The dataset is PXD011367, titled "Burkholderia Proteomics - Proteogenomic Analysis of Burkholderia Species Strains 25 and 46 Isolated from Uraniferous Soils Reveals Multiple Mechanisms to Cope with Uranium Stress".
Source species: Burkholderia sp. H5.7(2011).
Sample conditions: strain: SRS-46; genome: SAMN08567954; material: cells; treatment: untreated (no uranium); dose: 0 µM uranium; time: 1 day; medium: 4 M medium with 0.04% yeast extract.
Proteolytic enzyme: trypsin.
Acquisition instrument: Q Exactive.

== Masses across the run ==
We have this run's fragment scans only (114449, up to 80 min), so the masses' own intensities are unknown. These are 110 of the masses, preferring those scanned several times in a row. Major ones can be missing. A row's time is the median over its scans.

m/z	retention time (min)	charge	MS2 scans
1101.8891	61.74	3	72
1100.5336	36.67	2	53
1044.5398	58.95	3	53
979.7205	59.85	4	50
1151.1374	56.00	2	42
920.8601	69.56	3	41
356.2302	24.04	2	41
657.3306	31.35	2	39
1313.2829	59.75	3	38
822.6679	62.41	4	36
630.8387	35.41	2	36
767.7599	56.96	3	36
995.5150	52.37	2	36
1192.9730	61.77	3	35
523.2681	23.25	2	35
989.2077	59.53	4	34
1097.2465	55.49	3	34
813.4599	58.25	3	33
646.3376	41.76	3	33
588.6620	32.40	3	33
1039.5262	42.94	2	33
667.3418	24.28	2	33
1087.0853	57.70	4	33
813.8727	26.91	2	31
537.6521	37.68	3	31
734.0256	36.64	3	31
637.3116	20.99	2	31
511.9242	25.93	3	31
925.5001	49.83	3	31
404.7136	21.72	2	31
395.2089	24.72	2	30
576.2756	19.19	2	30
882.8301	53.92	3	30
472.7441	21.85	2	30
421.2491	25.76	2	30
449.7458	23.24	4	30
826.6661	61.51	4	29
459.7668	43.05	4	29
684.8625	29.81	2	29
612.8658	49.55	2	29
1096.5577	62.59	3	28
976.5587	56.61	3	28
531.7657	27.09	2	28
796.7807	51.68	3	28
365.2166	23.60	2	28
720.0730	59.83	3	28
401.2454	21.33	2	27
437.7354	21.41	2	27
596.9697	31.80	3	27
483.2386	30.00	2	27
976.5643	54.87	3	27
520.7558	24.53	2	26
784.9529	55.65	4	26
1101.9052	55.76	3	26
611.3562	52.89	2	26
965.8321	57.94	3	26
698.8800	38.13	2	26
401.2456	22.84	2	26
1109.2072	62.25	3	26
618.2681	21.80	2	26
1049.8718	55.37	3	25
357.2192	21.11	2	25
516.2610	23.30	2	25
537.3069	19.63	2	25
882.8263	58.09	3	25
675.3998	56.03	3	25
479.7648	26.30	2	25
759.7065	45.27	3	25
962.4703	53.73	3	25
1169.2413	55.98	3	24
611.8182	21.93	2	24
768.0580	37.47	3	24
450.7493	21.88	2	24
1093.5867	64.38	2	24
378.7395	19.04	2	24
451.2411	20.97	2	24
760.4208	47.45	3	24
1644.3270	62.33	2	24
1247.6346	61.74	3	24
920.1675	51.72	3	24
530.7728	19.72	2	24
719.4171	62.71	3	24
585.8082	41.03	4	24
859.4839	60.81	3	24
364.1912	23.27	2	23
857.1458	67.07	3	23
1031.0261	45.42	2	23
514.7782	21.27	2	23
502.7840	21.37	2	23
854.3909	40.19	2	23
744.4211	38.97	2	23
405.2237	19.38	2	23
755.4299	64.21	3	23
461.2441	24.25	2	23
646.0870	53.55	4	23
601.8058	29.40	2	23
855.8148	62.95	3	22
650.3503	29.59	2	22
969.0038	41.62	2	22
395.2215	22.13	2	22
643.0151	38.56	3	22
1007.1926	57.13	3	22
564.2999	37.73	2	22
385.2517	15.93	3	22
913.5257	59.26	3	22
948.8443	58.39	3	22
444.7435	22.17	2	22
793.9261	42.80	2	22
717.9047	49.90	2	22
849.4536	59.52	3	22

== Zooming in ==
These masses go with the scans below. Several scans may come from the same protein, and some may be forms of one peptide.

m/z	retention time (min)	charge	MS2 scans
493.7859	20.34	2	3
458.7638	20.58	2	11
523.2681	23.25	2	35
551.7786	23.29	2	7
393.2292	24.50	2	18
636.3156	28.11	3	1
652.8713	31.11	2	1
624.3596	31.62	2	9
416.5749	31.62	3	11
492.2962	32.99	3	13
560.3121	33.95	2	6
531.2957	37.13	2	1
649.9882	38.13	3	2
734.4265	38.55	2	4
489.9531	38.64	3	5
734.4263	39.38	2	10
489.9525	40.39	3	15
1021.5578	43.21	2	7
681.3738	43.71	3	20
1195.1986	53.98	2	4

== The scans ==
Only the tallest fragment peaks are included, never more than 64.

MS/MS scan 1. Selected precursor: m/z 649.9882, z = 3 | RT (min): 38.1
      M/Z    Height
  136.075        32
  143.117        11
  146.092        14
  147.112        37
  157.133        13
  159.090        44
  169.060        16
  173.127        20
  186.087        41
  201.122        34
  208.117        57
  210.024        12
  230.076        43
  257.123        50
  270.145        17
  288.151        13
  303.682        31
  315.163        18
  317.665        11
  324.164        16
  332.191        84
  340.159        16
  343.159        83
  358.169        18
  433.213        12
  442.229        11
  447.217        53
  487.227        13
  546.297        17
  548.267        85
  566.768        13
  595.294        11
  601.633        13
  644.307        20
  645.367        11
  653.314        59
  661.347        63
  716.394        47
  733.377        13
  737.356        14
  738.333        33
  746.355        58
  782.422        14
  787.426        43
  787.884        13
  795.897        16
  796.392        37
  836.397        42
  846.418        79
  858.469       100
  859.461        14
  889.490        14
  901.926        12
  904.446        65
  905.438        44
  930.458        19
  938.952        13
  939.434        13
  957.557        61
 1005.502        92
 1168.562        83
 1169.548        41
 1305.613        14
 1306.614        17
Leading candidate: AGQTVSVHYTGWLTDGQK, probability 0.99
From: Peptidyl-prolyl cis-trans isomerase (WL73_22390, A0A107EQH8, Burkholderia ubonensis)
Fragment annotation: [(147.11, "y1"), (332.19, "y3"), (447.22, "y4"), (548.27, "y5"), (661.35, "y6"), (904.45, "y8"), (1005.50, "y9"), (1168.56, "y10"), (1305.61, "y11"), (653.31, "y11²⁺"), (746.36, "y13²⁺"), (795.90, "y14²⁺"), (846.42, "y15²⁺"), (938.95, "y17²⁺"), (257.12, "b3"), (358.17, "b4"), (644.31, "b12²⁺"), (315.16, "y3-NH3"), (737.36, "y13-H2O²⁺"), (901.93, "y16-NH3²⁺"), (930.46, "y17-NH3²⁺"), (340.16, "b4-H2O"), (173.13, "TV-CO internal"), (186.09, "GQ internal"), (201.12, "TV internal"), (324.16, "SVH internal"), (487.23, "SVHY internal"), (136.08, "imm Y"), (159.09, "imm W"), (1306.61, "y11+i")]

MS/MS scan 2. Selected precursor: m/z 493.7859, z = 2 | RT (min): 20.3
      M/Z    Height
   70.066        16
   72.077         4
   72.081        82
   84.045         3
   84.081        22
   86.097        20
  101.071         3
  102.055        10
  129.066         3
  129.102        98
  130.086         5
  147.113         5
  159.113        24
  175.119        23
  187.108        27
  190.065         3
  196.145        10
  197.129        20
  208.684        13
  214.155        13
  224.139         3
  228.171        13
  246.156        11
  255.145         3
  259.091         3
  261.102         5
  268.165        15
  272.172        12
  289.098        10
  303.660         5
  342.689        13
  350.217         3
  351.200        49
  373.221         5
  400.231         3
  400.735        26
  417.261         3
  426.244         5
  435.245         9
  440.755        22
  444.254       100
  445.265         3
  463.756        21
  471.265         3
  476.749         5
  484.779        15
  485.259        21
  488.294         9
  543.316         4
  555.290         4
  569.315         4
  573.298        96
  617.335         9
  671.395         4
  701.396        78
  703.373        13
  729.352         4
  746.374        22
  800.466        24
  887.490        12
Leading candidate: VSVKEATPR, probability 0.99
From: Large ribosomal subunit protein uL14 (rplN, A0A105F5L0, Burkholderia ubonensis)
Fragment annotation: [(175.12, "y1"), (272.17, "y2"), (373.22, "y3"), (444.25, "y4"), (573.30, "y5"), (701.40, "y6"), (351.20, "y6²⁺"), (800.47, "y7"), (400.74, "y7²⁺"), (887.49, "y8"), (187.11, "b2"), (543.32, "b5"), (255.15, "y2-NH3"), (426.24, "y4-H2O"), (555.29, "y5-H2O"), (342.69, "y6-NH3²⁺"), (435.25, "y8-H2O²⁺"), (268.17, "b3-H2O"), (159.11, "a2"), (484.78, "parent-H2O²⁺"), (228.17, "VK internal"), (70.07, "imm P"), (72.08, "imm V"), (84.05, "imm E-H2O"), (84.08, "imm K-NH3"), (102.06, "imm E")]

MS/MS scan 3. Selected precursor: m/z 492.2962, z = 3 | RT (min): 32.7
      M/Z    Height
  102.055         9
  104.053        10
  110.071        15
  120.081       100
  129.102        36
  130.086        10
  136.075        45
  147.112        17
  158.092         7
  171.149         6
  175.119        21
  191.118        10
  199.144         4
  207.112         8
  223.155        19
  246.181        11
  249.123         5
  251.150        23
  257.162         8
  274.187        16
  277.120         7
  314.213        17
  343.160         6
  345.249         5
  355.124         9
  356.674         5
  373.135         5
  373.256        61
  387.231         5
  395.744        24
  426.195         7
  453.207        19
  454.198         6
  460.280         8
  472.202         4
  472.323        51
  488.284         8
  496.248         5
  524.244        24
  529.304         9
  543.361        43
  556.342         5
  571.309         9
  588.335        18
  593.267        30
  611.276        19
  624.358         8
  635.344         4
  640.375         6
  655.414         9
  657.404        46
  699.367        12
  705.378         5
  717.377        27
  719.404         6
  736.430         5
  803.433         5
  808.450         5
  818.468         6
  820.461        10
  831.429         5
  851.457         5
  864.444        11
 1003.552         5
Leading candidate: VKKGEIYNAVVVR, probability 0.98
From: Large ribosomal subunit protein uL14 (rplN, A0A105F5L0, Burkholderia ubonensis)
Fragment annotation: [(175.12, "y1"), (274.19, "y2"), (373.26, "y3"), (472.32, "y4"), (543.36, "y5"), (657.40, "y6"), (820.46, "y7"), (624.36, "y11²⁺"), (655.41, "b6"), (818.47, "b7"), (1003.55, "b9"), (158.09, "y1-NH3"), (257.16, "y2-NH3"), (640.38, "y6-NH3"), (803.43, "y7-NH3"), (102.06, "imm E"), (136.08, "imm Y")]
Probable second peptide in the scan: HISDASFEQDVVK, 3+, precursor 492.24. Ions: y1 147.11, y2 246.18, b2 251.15, y3 345.25, b4 453.21, b5 524.24, y5 588.34, b6 611.28, y6 717.38, y7 864.44

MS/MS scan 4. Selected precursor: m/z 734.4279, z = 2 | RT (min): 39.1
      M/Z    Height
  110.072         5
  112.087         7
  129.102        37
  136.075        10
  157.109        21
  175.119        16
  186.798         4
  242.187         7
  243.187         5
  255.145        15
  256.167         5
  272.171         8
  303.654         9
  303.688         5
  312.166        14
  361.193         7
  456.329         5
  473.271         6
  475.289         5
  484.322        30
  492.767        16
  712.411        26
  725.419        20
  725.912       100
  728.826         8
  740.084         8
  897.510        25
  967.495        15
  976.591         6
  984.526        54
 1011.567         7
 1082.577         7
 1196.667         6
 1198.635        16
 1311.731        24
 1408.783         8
Leading candidate: RLTIPPQLGYGPR, probability 0.99
From: Peptidyl-prolyl cis-trans isomerase (WL73_22390, A0A107EQH8, Burkholderia ubonensis)
Fragment annotation: [(175.12, "y1"), (272.17, "y2"), (984.53, "y9"), (492.77, "y9²⁺"), (1198.64, "y11"), (1311.73, "y12"), (484.32, "b4"), (976.59, "b9"), (1196.67, "b11"), (157.11, "y1-H2O"), (255.15, "y2-NH3"), (312.17, "y3-NH3"), (967.50, "y9-NH3"), (456.33, "a4"), (725.42, "parent-H2O²⁺"), (725.91, "parent-NH3²⁺"), (112.09, "imm R-NH3"), (136.08, "imm Y")]

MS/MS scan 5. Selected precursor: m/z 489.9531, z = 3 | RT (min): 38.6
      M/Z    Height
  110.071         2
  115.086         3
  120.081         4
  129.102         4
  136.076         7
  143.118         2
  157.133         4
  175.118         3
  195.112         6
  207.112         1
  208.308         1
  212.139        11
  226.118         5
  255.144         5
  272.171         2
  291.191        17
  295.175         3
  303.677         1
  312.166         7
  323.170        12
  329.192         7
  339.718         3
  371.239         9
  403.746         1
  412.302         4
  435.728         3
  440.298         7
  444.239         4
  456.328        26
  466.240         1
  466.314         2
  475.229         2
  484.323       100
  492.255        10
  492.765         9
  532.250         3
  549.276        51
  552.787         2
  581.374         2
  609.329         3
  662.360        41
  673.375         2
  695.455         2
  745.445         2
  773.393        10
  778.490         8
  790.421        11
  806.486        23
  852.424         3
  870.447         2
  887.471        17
The same neutral mass as scan 4, in a different charge state. Shared peaks include scan 4's b4, y1, y2 and y9²⁺.
Leading candidate: RLTIPPQLGYGPR, probability 0.99
From: Peptidyl-prolyl cis-trans isomerase (WL73_22390, A0A107EQH8, Burkholderia ubonensis)
Fragment annotation: [(175.12, "y1"), (272.17, "y2"), (329.19, "y3"), (492.26, "y4"), (549.28, "y5"), (662.36, "y6"), (790.42, "y7"), (887.47, "y8"), (444.24, "y8²⁺"), (492.77, "y9²⁺"), (371.24, "b3"), (484.32, "b4"), (581.37, "b5"), (291.19, "b5²⁺"), (339.72, "b6²⁺"), (806.49, "b7"), (403.75, "b7²⁺"), (255.14, "y2-NH3"), (312.17, "y3-NH3"), (475.23, "y4-NH3"), (532.25, "y5-NH3"), (323.17, "y6-NH3²⁺"), (773.39, "y7-NH3"), (870.45, "y8-NH3"), (435.73, "y8-NH3²⁺"), (466.31, "b4-H2O"), (456.33, "a4"), (778.49, "a7"), (195.11, "PP internal"), (226.12, "PQ internal"), (136.08, "imm Y")]

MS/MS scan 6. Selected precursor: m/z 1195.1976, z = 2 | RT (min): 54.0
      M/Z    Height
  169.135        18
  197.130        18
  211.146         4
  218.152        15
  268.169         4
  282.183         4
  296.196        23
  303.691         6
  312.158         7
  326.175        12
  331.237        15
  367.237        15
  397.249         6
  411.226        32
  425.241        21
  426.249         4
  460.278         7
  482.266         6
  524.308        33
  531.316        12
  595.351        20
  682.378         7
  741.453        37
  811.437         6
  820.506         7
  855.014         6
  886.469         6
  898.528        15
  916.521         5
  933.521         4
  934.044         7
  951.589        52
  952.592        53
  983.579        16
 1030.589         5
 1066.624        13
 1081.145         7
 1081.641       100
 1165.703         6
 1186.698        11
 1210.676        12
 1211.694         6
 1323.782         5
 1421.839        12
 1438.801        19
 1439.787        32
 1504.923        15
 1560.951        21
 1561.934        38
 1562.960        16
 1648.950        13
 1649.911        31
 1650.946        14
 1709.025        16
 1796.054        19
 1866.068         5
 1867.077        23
Leading candidate: unidentified

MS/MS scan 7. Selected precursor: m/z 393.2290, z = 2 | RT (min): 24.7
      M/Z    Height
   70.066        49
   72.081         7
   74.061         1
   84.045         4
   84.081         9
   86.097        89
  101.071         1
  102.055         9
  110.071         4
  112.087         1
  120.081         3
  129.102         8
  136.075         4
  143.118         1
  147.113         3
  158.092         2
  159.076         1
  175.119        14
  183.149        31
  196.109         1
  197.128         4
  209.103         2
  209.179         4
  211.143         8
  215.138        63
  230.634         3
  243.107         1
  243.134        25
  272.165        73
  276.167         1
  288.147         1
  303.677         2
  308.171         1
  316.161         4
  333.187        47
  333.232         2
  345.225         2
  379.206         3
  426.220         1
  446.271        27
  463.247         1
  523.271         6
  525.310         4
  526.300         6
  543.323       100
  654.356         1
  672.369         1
Leading candidate: LEPIGTR, probability 0.95
From: Large ribosomal subunit protein uL14 (rplN, A0A105F5L0, Burkholderia ubonensis)
Fragment annotation: [(175.12, "y1"), (276.17, "y2"), (333.19, "y3"), (446.27, "y4"), (543.32, "y5"), (272.17, "y5²⁺"), (672.37, "y6"), (243.13, "b2"), (158.09, "y1-NH3"), (316.16, "y3-NH3"), (525.31, "y5-H2O"), (526.30, "y5-NH3"), (654.36, "y6-H2O"), (215.14, "a2"), (159.08, "GT internal"), (183.15, "PI-CO internal"), (211.14, "PI internal"), (70.07, "imm P"), (74.06, "imm T"), (84.05, "imm E-H2O"), (86.10, "imm L/I"), (102.06, "imm E"), (112.09, "imm R-NH3")]

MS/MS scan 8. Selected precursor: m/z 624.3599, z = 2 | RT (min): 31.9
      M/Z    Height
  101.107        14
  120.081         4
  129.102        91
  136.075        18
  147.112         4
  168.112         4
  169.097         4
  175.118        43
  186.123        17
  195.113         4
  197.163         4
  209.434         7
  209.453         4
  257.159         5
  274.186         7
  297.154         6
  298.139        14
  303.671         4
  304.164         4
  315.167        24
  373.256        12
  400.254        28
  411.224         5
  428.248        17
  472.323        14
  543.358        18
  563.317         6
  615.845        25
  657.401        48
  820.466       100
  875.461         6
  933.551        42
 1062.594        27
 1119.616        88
Against scan 3, this peptide measures about 227.16 Da lighter. The peaks in common include scan 3's y1, y2, y3, y4, y5, y6 and y7. Moved by the same mass: that scan's b6 to 428.25 (b4 here).
Leading candidate: KGEIYNAVVVR, probability 0.99
From: Large ribosomal subunit protein uL14 (rplN, A0A105F5L0, Burkholderia ubonensis)
Fragment annotation: [(175.12, "y1"), (274.19, "y2"), (373.26, "y3"), (472.32, "y4"), (543.36, "y5"), (657.40, "y6"), (820.47, "y7"), (933.55, "y8"), (1062.59, "y9"), (1119.62, "y10"), (186.12, "b2"), (315.17, "b3"), (428.25, "b4"), (875.46, "b8"), (257.16, "y2-NH3"), (168.11, "b2-H2O"), (169.10, "b2-NH3"), (297.15, "b3-H2O"), (298.14, "b3-NH3"), (411.22, "b4-NH3"), (101.11, "a1"), (400.25, "a4"), (615.85, "parent-NH3²⁺"), (136.08, "imm Y")]

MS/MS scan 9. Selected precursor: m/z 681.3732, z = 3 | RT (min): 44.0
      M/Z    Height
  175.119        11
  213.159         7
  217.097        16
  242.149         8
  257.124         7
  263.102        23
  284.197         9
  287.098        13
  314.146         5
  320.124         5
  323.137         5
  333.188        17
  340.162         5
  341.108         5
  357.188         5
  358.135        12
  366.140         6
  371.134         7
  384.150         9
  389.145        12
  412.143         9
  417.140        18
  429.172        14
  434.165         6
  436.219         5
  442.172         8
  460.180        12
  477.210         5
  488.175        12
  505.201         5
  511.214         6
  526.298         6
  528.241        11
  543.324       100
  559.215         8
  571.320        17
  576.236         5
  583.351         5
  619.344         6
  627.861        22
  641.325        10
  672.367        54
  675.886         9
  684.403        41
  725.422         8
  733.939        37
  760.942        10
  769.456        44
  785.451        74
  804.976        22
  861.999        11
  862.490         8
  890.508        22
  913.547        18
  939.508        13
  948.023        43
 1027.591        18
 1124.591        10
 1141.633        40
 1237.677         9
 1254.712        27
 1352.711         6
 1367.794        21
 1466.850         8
Against scan 7, this peptide measures about 1256.65 Da heavier. Shared peaks include scan 7's y1, y3, y5 and y6.
Leading candidate: FDGNAAVLLNNKLEPIGTR, probability 0.99
From: Large ribosomal subunit protein uL14 (rplN, A0A105F5L0, Burkholderia ubonensis)
Fragment annotation: [(175.12, "y1"), (333.19, "y3"), (543.32, "y5"), (672.37, "y6"), (785.45, "y7"), (913.55, "y8"), (1027.59, "y9"), (1141.63, "y10"), (571.32, "y10²⁺"), (1254.71, "y11"), (627.86, "y11²⁺"), (1367.79, "y12"), (684.40, "y12²⁺"), (733.94, "y13²⁺"), (769.46, "y14²⁺"), (804.98, "y15²⁺"), (862.00, "y16²⁺"), (890.51, "y17²⁺"), (948.02, "y18²⁺"), (263.10, "b2"), (320.12, "b3"), (434.17, "b4"), (505.20, "b5"), (576.24, "b6"), (526.30, "y5-NH3"), (1124.59, "y10-NH3"), (1237.68, "y11-NH3"), (619.34, "y11-NH3²⁺"), (675.89, "y12-NH3²⁺"), (725.42, "y13-NH3²⁺"), (760.94, "y14-NH3²⁺"), (939.51, "y18-NH3²⁺"), (417.14, "b4-NH3"), (488.18, "b5-NH3"), (559.22, "b6-NH3"), (477.21, "a5"), (213.16, "VL internal"), (242.15, "AAV internal"), (257.12, "NAA internal"), (284.20, "AVL internal"), (287.10, "DGN internal"), (314.15, "GNAA internal"), (357.19, "NNK internal"), (358.14, "DGNA internal")]

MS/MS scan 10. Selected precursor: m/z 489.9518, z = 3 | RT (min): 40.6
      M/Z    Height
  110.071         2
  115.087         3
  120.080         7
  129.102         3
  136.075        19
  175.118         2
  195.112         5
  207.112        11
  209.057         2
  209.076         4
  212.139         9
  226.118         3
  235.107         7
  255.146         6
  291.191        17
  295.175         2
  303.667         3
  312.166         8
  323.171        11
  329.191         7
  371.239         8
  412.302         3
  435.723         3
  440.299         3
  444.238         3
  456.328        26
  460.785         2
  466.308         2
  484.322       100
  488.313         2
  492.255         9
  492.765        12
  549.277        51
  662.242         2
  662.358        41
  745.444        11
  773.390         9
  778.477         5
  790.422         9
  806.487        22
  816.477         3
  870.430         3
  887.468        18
The same precursor as scan 5, but 2 min later. Recurring here: that scan's y3, y4, y5, y6, y7, y8, y8²⁺ and y9²⁺.
Leading candidate: RLTIPPQLGYGPR, probability 0.99
From: Peptidyl-prolyl cis-trans isomerase (WL73_22390, A0A107EQH8, Burkholderia ubonensis)
Fragment annotation: [(175.12, "y1"), (329.19, "y3"), (492.26, "y4"), (549.28, "y5"), (662.36, "y6"), (790.42, "y7"), (887.47, "y8"), (444.24, "y8²⁺"), (492.77, "y9²⁺"), (371.24, "b3"), (484.32, "b4"), (291.19, "b5²⁺"), (806.49, "b7"), (255.15, "y2-NH3"), (312.17, "y3-NH3"), (323.17, "y6-NH3²⁺"), (773.39, "y7-NH3"), (435.72, "y8-NH3²⁺"), (466.31, "b4-H2O"), (456.33, "a4"), (195.11, "PP internal"), (226.12, "PQ internal"), (136.08, "imm Y")]

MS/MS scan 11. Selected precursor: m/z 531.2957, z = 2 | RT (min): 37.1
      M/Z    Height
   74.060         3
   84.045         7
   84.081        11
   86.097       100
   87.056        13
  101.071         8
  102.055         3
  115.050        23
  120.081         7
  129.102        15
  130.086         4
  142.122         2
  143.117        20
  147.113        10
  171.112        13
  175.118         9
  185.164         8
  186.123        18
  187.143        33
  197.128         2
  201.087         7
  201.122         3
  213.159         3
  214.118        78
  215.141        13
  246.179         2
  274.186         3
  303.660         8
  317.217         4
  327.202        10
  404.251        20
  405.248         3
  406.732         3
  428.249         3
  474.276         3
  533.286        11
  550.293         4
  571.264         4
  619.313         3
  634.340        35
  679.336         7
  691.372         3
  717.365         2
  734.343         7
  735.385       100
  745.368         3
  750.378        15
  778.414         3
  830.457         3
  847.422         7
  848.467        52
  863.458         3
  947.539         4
Leading candidate: [+43.0058]-AVITTDTGLK, probability 0.85 / something else, probability 0.15
From: Peptidyl-prolyl cis-trans isomerase (WL73_22390, A0A107EQH8, Burkholderia ubonensis)
Fragment annotation: [(147.11, "y1"), (317.22, "y3"), (533.29, "y5"), (634.34, "y6"), (735.39, "y7"), (848.47, "y8"), (947.54, "y9"), (474.28, "y9²⁺"), (115.05, "b1"), (214.12, "b2"), (327.20, "b3"), (428.25, "b4"), (745.37, "b7"), (129.10, "y1-H2O"), (130.09, "y1-NH3"), (830.46, "y8-H2O"), (87.06, "a1"), (186.12, "a2"), (143.12, "GL-CO internal"), (171.11, "GL internal"), (185.16, "VI-CO internal"), (187.14, "IT-CO internal"), (197.13, "IT-H2O internal"), (213.16, "VI internal"), (215.14, "IT internal"), (74.06, "imm T"), (84.08, "imm K-NH3"), (86.10, "imm L/I")]

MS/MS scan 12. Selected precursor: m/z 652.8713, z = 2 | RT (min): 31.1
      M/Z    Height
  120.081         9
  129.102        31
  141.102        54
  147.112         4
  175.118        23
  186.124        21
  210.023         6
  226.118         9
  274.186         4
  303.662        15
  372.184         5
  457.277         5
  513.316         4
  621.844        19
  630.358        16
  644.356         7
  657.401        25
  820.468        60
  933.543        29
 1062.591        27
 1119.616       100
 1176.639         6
Relative to scan 8, the neutral mass is about 57.02 Da heavier. Shared peaks include that scan's y1, y2, y6, y7, y8, y9 and y10. Shifted by that mass: that scan's b3 to 372.18.
Leading candidate: [+57.0215]-KGEIYNAVVVR, probability 0.70 / K[+57.0215]GEIYNAVVVR, probability 0.05 / something else, probability 0.25
These differ only in where the modification sits.
From: Large ribosomal subunit protein uL14 (rplN, A0A105F5L0, Burkholderia ubonensis), if the peptide is right
Fragment annotation (first sequence): [(175.12, "y1"), (274.19, "y2"), (657.40, "y6"), (820.47, "y7"), (933.54, "y8"), (1062.59, "y9"), (1119.62, "y10"), (186.12, "b1"), (372.18, "b3"), (226.12, "b2-NH3"), (644.36, "parent-NH3²⁺")]

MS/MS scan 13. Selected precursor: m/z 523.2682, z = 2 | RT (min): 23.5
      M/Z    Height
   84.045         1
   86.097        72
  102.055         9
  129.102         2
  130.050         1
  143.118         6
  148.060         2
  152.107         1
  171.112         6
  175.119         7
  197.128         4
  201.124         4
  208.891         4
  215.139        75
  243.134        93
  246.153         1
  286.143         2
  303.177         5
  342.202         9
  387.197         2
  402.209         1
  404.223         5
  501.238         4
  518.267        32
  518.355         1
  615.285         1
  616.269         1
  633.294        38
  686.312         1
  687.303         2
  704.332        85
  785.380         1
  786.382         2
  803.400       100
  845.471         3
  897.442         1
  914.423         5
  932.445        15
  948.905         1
Leading candidate: LEVADNTGAR, probability 0.99
From: Large ribosomal subunit protein uL14 (rplN, A0A105F5L0, Burkholderia ubonensis)
Fragment annotation: [(175.12, "y1"), (246.15, "y2"), (303.18, "y3"), (404.22, "y4"), (518.27, "y5"), (633.29, "y6"), (704.33, "y7"), (803.40, "y8"), (932.45, "y9"), (243.13, "b2"), (342.20, "b3"), (387.20, "y4-NH3"), (501.24, "y5-NH3"), (615.29, "y6-H2O"), (616.27, "y6-NH3"), (687.30, "y7-NH3"), (914.42, "y9-H2O"), (215.14, "a2"), (143.12, "VA-CO internal"), (171.11, "VA internal"), (84.05, "imm E-H2O"), (86.10, "imm L/I"), (102.06, "imm E")]

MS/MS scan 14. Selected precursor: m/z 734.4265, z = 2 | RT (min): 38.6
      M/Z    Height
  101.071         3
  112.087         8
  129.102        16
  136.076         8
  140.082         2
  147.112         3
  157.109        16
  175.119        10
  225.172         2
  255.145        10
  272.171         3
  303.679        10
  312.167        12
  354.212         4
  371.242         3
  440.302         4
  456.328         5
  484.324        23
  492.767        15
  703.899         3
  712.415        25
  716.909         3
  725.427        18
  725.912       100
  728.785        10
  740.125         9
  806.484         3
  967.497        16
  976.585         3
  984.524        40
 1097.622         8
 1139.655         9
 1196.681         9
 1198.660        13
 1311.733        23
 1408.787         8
Same neutral mass as scan 5, at another charge and at about the same time. The peaks in common include that scan's b3, b4, b7, y1, y2 and y9²⁺.
Leading candidate: RLTIPPQLGYGPR, probability 0.99
From: Peptidyl-prolyl cis-trans isomerase (WL73_22390, A0A107EQH8, Burkholderia ubonensis)
Fragment annotation: [(175.12, "y1"), (272.17, "y2"), (984.52, "y9"), (492.77, "y9²⁺"), (1097.62, "y10"), (1198.66, "y11"), (1311.73, "y12"), (371.24, "b3"), (484.32, "b4"), (806.48, "b7"), (976.59, "b9"), (1139.66, "b10"), (1196.68, "b11"), (157.11, "y1-H2O"), (255.15, "y2-NH3"), (312.17, "y3-NH3"), (967.50, "y9-NH3"), (354.21, "b3-NH3"), (456.33, "a4"), (725.43, "parent-H2O²⁺"), (725.91, "parent-NH3²⁺"), (101.07, "imm Q"), (112.09, "imm R-NH3"), (136.08, "imm Y")]

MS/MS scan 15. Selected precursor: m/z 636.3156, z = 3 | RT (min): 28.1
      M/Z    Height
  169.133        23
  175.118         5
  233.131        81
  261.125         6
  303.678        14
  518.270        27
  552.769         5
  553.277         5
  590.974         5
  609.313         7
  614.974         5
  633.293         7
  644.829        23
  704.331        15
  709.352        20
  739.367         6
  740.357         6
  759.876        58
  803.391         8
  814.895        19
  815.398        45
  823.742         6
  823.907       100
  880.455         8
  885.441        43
Relative to scan 13, the neutral mass is about 861.40 Da heavier. Shared peaks include scan 13's y1, y5, y6, y7 and y8.
Leading candidate: M[+15.9949]IQTESRLEVADNTGAR, probability 0.99
From: Large ribosomal subunit protein uL14 (rplN, A0A105F5L0, Burkholderia ubonensis)
Fragment annotation: [(175.12, "y1"), (518.27, "y5"), (633.29, "y6"), (704.33, "y7"), (803.39, "y8"), (644.83, "y12²⁺"), (709.35, "y13²⁺"), (759.88, "y14²⁺"), (823.91, "y15²⁺"), (880.46, "y16²⁺"), (261.13, "b2"), (552.77, "b9²⁺"), (814.90, "y15-H2O²⁺"), (815.40, "y15-NH3²⁺"), (233.13, "a2")]

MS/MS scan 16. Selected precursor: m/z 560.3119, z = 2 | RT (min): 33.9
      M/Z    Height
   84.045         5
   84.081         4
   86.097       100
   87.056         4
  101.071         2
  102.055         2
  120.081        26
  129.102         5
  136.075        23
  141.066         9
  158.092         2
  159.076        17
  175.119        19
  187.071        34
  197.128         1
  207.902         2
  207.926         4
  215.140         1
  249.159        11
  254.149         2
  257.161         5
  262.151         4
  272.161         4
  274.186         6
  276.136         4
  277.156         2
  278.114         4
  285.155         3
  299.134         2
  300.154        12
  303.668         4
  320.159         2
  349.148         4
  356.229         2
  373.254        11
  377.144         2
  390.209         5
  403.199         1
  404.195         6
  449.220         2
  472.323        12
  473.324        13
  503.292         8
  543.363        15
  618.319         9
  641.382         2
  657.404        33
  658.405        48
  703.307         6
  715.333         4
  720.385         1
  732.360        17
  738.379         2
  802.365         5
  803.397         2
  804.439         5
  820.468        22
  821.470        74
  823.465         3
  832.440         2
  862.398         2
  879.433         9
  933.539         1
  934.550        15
Compared with scan 8, the neutral mass is about 128.10 Da lighter. The peaks in common include scan 8's y1, y2, y3, y4, y5, y6, y7 and y8. Moved by the same mass: scan 8's b3 to 187.07 (b2 here), b4 to 300.15 (b3 here).
Leading candidate: GEIYNAVVVR, probability 0.99
From: Large ribosomal subunit protein uL14 (rplN, A0A105F5L0, Burkholderia ubonensis)
Fragment annotation: [(175.12, "y1"), (274.19, "y2"), (373.25, "y3"), (472.32, "y4"), (543.36, "y5"), (657.40, "y6"), (820.47, "y7"), (933.54, "y8"), (187.07, "b2"), (300.15, "b3"), (158.09, "y1-NH3"), (257.16, "y2-NH3"), (356.23, "y3-NH3"), (159.08, "a2"), (272.16, "a3"), (249.16, "IY-CO internal"), (277.16, "IY internal"), (278.11, "YN internal"), (285.16, "NAV internal"), (349.15, "YNA internal"), (84.05, "imm E-H2O"), (86.10, "imm L/I"), (87.06, "imm N"), (102.06, "imm E"), (136.08, "imm Y")]

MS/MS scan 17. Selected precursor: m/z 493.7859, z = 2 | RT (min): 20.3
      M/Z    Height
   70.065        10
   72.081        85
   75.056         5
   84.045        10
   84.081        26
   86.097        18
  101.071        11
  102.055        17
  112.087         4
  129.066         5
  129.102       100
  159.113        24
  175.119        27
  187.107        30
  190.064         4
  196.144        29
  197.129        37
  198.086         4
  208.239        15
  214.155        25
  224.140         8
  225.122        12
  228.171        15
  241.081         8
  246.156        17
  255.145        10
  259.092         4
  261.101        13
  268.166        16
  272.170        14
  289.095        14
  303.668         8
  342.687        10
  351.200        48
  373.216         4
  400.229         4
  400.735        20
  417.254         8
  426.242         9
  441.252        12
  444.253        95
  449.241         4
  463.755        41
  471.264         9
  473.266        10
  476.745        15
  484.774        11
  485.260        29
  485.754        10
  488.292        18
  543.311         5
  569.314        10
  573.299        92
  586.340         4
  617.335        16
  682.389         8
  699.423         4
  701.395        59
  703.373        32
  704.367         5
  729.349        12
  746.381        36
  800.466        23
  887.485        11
The same precursor as scan 2 and at about the same time. The peaks in common include that scan's y3, y4, y5, y6, y6²⁺, y7, y7²⁺ and y8.
Leading candidate: VSVKEATPR, probability 0.99
From: Large ribosomal subunit protein uL14 (rplN, A0A105F5L0, Burkholderia ubonensis)
Fragment annotation: [(175.12, "y1"), (272.17, "y2"), (373.22, "y3"), (444.25, "y4"), (573.30, "y5"), (701.40, "y6"), (351.20, "y6²⁺"), (800.47, "y7"), (400.74, "y7²⁺"), (887.49, "y8"), (187.11, "b2"), (543.31, "b5"), (255.15, "y2-NH3"), (426.24, "y4-H2O"), (342.69, "y6-NH3²⁺"), (268.17, "b3-H2O"), (159.11, "a2"), (484.77, "parent-H2O²⁺"), (228.17, "VK internal"), (70.07, "imm P"), (72.08, "imm V"), (84.05, "imm E-H2O"), (84.08, "imm K-NH3"), (102.06, "imm E"), (112.09, "imm R-NH3")]

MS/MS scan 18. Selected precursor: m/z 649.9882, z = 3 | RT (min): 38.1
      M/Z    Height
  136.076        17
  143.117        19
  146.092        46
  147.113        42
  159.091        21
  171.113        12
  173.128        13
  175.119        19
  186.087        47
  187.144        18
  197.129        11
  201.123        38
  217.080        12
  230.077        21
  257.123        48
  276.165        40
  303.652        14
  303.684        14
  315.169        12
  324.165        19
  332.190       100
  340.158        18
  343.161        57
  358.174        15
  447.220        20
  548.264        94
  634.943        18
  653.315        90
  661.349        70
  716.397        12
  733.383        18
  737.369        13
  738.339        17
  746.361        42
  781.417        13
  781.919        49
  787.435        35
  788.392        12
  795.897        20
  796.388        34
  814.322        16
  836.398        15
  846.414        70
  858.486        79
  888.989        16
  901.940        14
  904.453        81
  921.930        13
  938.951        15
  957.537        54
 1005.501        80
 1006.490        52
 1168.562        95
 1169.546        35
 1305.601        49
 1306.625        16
The same precursor as scan 1 and at about the same time. Recurring here: scan 1's y9, y10, y11, y11²⁺, y13²⁺, y14²⁺, y15²⁺ and y17²⁺.
Leading candidate: AGQTVSVHYTGWLTDGQK, probability 0.99
From: Peptidyl-prolyl cis-trans isomerase (WL73_22390, A0A107EQH8, Burkholderia ubonensis)
Fragment annotation: [(147.11, "y1"), (332.19, "y3"), (447.22, "y4"), (548.26, "y5"), (661.35, "y6"), (904.45, "y8"), (1005.50, "y9"), (1168.56, "y10"), (1305.60, "y11"), (653.32, "y11²⁺"), (746.36, "y13²⁺"), (795.90, "y14²⁺"), (846.41, "y15²⁺"), (938.95, "y17²⁺"), (257.12, "b3"), (358.17, "b4"), (315.17, "y3-NH3"), (737.37, "y13-H2O²⁺"), (901.94, "y16-NH3²⁺"), (340.16, "b4-H2O"), (173.13, "TV-CO internal"), (186.09, "GQ internal"), (201.12, "TV internal"), (217.08, "TD internal"), (324.17, "SVH internal"), (136.08, "imm Y"), (159.09, "imm W")]

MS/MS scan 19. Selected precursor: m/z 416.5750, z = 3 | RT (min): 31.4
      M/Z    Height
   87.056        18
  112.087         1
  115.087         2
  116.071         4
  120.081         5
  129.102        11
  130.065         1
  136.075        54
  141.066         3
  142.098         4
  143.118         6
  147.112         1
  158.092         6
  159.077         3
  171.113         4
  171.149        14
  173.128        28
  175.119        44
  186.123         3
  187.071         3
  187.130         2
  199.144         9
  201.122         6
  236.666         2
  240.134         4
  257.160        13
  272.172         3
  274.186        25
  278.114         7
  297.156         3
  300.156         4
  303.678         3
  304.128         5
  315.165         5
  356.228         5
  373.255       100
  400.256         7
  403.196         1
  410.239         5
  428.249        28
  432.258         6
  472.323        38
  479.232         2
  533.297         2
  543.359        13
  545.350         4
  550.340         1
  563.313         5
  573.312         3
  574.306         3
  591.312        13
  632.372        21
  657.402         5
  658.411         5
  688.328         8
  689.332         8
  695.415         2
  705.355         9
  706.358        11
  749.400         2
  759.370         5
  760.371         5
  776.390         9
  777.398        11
Same neutral mass as scan 8, at another charge. Shared peaks include that scan's b3, b4, y1, y2, y3, y4, y5 and y6.
Leading candidate: KGEIYNAVVVR, probability 0.99
From: Large ribosomal subunit protein uL14 (rplN, A0A105F5L0, Burkholderia ubonensis)
Fragment annotation: [(175.12, "y1"), (274.19, "y2"), (373.26, "y3"), (187.13, "y3²⁺"), (472.32, "y4"), (236.67, "y4²⁺"), (543.36, "y5"), (657.40, "y6"), (186.12, "b2"), (315.17, "b3"), (428.25, "b4"), (591.31, "b5"), (705.36, "b6"), (776.39, "b7"), (158.09, "y1-NH3"), (257.16, "y2-NH3"), (356.23, "y3-NH3"), (297.16, "b3-H2O"), (410.24, "b4-H2O"), (688.33, "b6-NH3"), (759.37, "b7-NH3"), (400.26, "a4"), (563.31, "a5"), (143.12, "AV-CO internal"), (159.08, "GE-CO internal"), (171.11, "AV internal"), (171.15, "VV-CO internal"), (187.07, "GE internal"), (199.14, "VV internal"), (278.11, "YN internal"), (300.16, "GEI internal"), (87.06, "imm N"), (112.09, "imm R-NH3"), (136.08, "imm Y")]

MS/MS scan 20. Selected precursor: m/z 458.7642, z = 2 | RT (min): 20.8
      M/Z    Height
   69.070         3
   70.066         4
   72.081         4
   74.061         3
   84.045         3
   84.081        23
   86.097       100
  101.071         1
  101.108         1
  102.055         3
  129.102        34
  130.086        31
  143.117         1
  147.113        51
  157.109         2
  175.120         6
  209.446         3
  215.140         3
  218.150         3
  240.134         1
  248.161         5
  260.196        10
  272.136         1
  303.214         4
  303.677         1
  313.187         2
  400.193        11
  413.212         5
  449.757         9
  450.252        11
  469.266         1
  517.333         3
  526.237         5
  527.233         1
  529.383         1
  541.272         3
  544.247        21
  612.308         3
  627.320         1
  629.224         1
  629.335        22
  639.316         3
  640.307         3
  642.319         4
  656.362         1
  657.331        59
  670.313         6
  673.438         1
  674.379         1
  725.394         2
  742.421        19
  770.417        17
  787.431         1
Leading candidate: RQDGSLIK, probability 0.98
From: Large ribosomal subunit protein uL14 (rplN, A0A105F5L0, Burkholderia ubonensis)
Fragment annotation: [(147.11, "y1"), (260.20, "y2"), (517.33, "y5"), (400.19, "b3"), (544.25, "b5"), (657.33, "b6"), (770.42, "b7"), (129.10, "y1-H2O"), (130.09, "y1-NH3"), (526.24, "b5-H2O"), (639.32, "b6-H2O"), (640.31, "b6-NH3"), (629.34, "a6"), (742.42, "a7"), (449.76, "parent-H2O²⁺"), (450.25, "parent-NH3²⁺"), (84.05, "imm Q-NH3"), (84.08, "imm K-NH3"), (86.10, "imm L/I"), (101.07, "imm Q"), (101.11, "imm K")]

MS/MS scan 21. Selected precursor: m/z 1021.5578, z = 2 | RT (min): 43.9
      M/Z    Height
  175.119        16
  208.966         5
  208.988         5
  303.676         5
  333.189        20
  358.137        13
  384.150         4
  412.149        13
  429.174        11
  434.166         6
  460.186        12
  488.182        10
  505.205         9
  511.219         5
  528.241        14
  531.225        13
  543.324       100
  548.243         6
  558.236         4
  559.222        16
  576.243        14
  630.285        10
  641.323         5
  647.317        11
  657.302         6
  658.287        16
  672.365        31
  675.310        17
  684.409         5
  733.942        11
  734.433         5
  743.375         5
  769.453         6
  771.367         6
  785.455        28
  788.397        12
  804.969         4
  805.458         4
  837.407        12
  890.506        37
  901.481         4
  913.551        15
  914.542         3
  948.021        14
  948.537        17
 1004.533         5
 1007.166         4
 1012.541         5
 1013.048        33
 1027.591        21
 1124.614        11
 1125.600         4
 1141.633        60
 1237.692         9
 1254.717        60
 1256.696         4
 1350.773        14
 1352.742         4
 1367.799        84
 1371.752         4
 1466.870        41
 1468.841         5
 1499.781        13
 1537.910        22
Same neutral mass as scan 9, at another charge and at about the same time. Recurring here: that scan's y11, y12, y12²⁺, y13²⁺, y14²⁺, y15²⁺, y17²⁺ and y18²⁺.
Leading candidate: FDGNAAVLLNNKLEPIGTR, probability 0.99
From: Large ribosomal subunit protein uL14 (rplN, A0A105F5L0, Burkholderia ubonensis)
Fragment annotation: [(175.12, "y1"), (333.19, "y3"), (543.32, "y5"), (672.37, "y6"), (785.46, "y7"), (913.55, "y8"), (1027.59, "y9"), (1141.63, "y10"), (1254.72, "y11"), (1367.80, "y12"), (684.41, "y12²⁺"), (1466.87, "y13"), (733.94, "y13²⁺"), (1537.91, "y14"), (769.45, "y14²⁺"), (804.97, "y15²⁺"), (890.51, "y17²⁺"), (948.02, "y18²⁺"), (434.17, "b4"), (505.21, "b5"), (576.24, "b6"), (675.31, "b7"), (788.40, "b8"), (901.48, "b9"), (1499.78, "b14"), (1124.61, "y10-NH3"), (1237.69, "y11-NH3"), (1350.77, "y12-NH3"), (488.18, "b5-NH3"), (558.24, "b6-H2O"), (559.22, "b6-NH3"), (657.30, "b7-H2O"), (658.29, "b7-NH3"), (771.37, "b8-NH3"), (1352.74, "b13-H2O"), (548.24, "a6"), (647.32, "a7"), (1012.54, "parent-H2O²⁺"), (1013.05, "parent-NH3²⁺"), (358.14, "DGNA internal")]

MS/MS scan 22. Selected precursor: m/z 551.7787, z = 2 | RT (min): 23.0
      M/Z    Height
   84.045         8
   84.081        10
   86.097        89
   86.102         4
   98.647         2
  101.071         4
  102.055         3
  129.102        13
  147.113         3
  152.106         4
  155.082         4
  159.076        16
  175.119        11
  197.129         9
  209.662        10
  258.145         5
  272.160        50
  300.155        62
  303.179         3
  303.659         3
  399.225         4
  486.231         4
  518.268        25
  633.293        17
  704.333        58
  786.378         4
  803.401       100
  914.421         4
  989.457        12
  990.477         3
Compared with scan 13, the neutral mass is about 57.02 Da heavier. The peaks in common include scan 13's y1, y3, y5, y6, y7 and y8. Shifted by that mass: that scan's b2 to 300.16, b3 to 399.23, y9 to 989.46.
Leading candidate: LE[+57.0215]VADNTGAR, probability 0.80 / [+57.0215]-LEVADNTGAR, probability 0.10
These differ only in where the modification sits.
From: Large ribosomal subunit protein uL14 (rplN, A0A105F5L0, Burkholderia ubonensis)
Fragment annotation (first sequence): [(175.12, "y1"), (303.18, "y3"), (518.27, "y5"), (633.29, "y6"), (704.33, "y7"), (803.40, "y8"), (989.46, "y9"), (300.16, "b2"), (399.23, "b3"), (786.38, "y8-NH3"), (486.23, "y9-H2O²⁺"), (272.16, "a2"), (159.08, "TG internal"), (86.10, "imm L/I")]

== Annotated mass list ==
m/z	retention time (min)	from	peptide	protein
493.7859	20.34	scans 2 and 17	VSVKEATPR	rplN
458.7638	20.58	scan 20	RQDGSLIK	rplN
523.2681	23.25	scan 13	LEVADNTGAR	rplN
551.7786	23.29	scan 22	LE[+57.0215]VADNTGAR (site uncertain)	rplN
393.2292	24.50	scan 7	LEPIGTR	rplN
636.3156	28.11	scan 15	M[+15.9949]IQTESRLEVADNTGAR	rplN
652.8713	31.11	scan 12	[+57.0215]-KGEIYNAVVVR (uncertain)	rplN, if the peptide is right
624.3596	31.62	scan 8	KGEIYNAVVVR	rplN
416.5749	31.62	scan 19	KGEIYNAVVVR	rplN
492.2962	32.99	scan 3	VKKGEIYNAVVVR	rplN
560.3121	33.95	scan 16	GEIYNAVVVR	rplN
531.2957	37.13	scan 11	[+43.0058]-AVITTDTGLK	Peptidyl-prolyl cis-trans isomerase (A0A107EQH8)
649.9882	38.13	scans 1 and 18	AGQTVSVHYTGWLTDGQK	Peptidyl-prolyl cis-trans isomerase (A0A107EQH8)
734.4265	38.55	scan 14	RLTIPPQLGYGPR	Peptidyl-prolyl cis-trans isomerase (A0A107EQH8)
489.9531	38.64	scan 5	RLTIPPQLGYGPR	Peptidyl-prolyl cis-trans isomerase (A0A107EQH8)
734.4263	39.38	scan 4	RLTIPPQLGYGPR	Peptidyl-prolyl cis-trans isomerase (A0A107EQH8)
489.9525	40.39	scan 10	RLTIPPQLGYGPR	Peptidyl-prolyl cis-trans isomerase (A0A107EQH8)
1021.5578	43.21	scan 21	FDGNAAVLLNNKLEPIGTR	rplN
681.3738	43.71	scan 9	FDGNAAVLLNNKLEPIGTR	rplN
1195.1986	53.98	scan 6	not assigned	-

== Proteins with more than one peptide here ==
- Scans 1, 4, 5, 10, 11, 14 and 18: 3 peptides of Peptidyl-prolyl cis-trans isomerase (WL73_22390, A0A107EQH8, Burkholderia ubonensis). These scans cover residues 2-11, 25-42 and 80-92 of its 113 residues.
- Scans 2, 3, 7, 8, 9, 13, 15, 16, 17, 19, 20, 21 and 22: 9 peptides of Large ribosomal subunit protein uL14 (rplN, A0A105F5L0, Burkholderia ubonensis). These scans cover residues 1-17, 41-49, 52-64 and 71-97 of its 122 residues. Scan 12 may belong here too.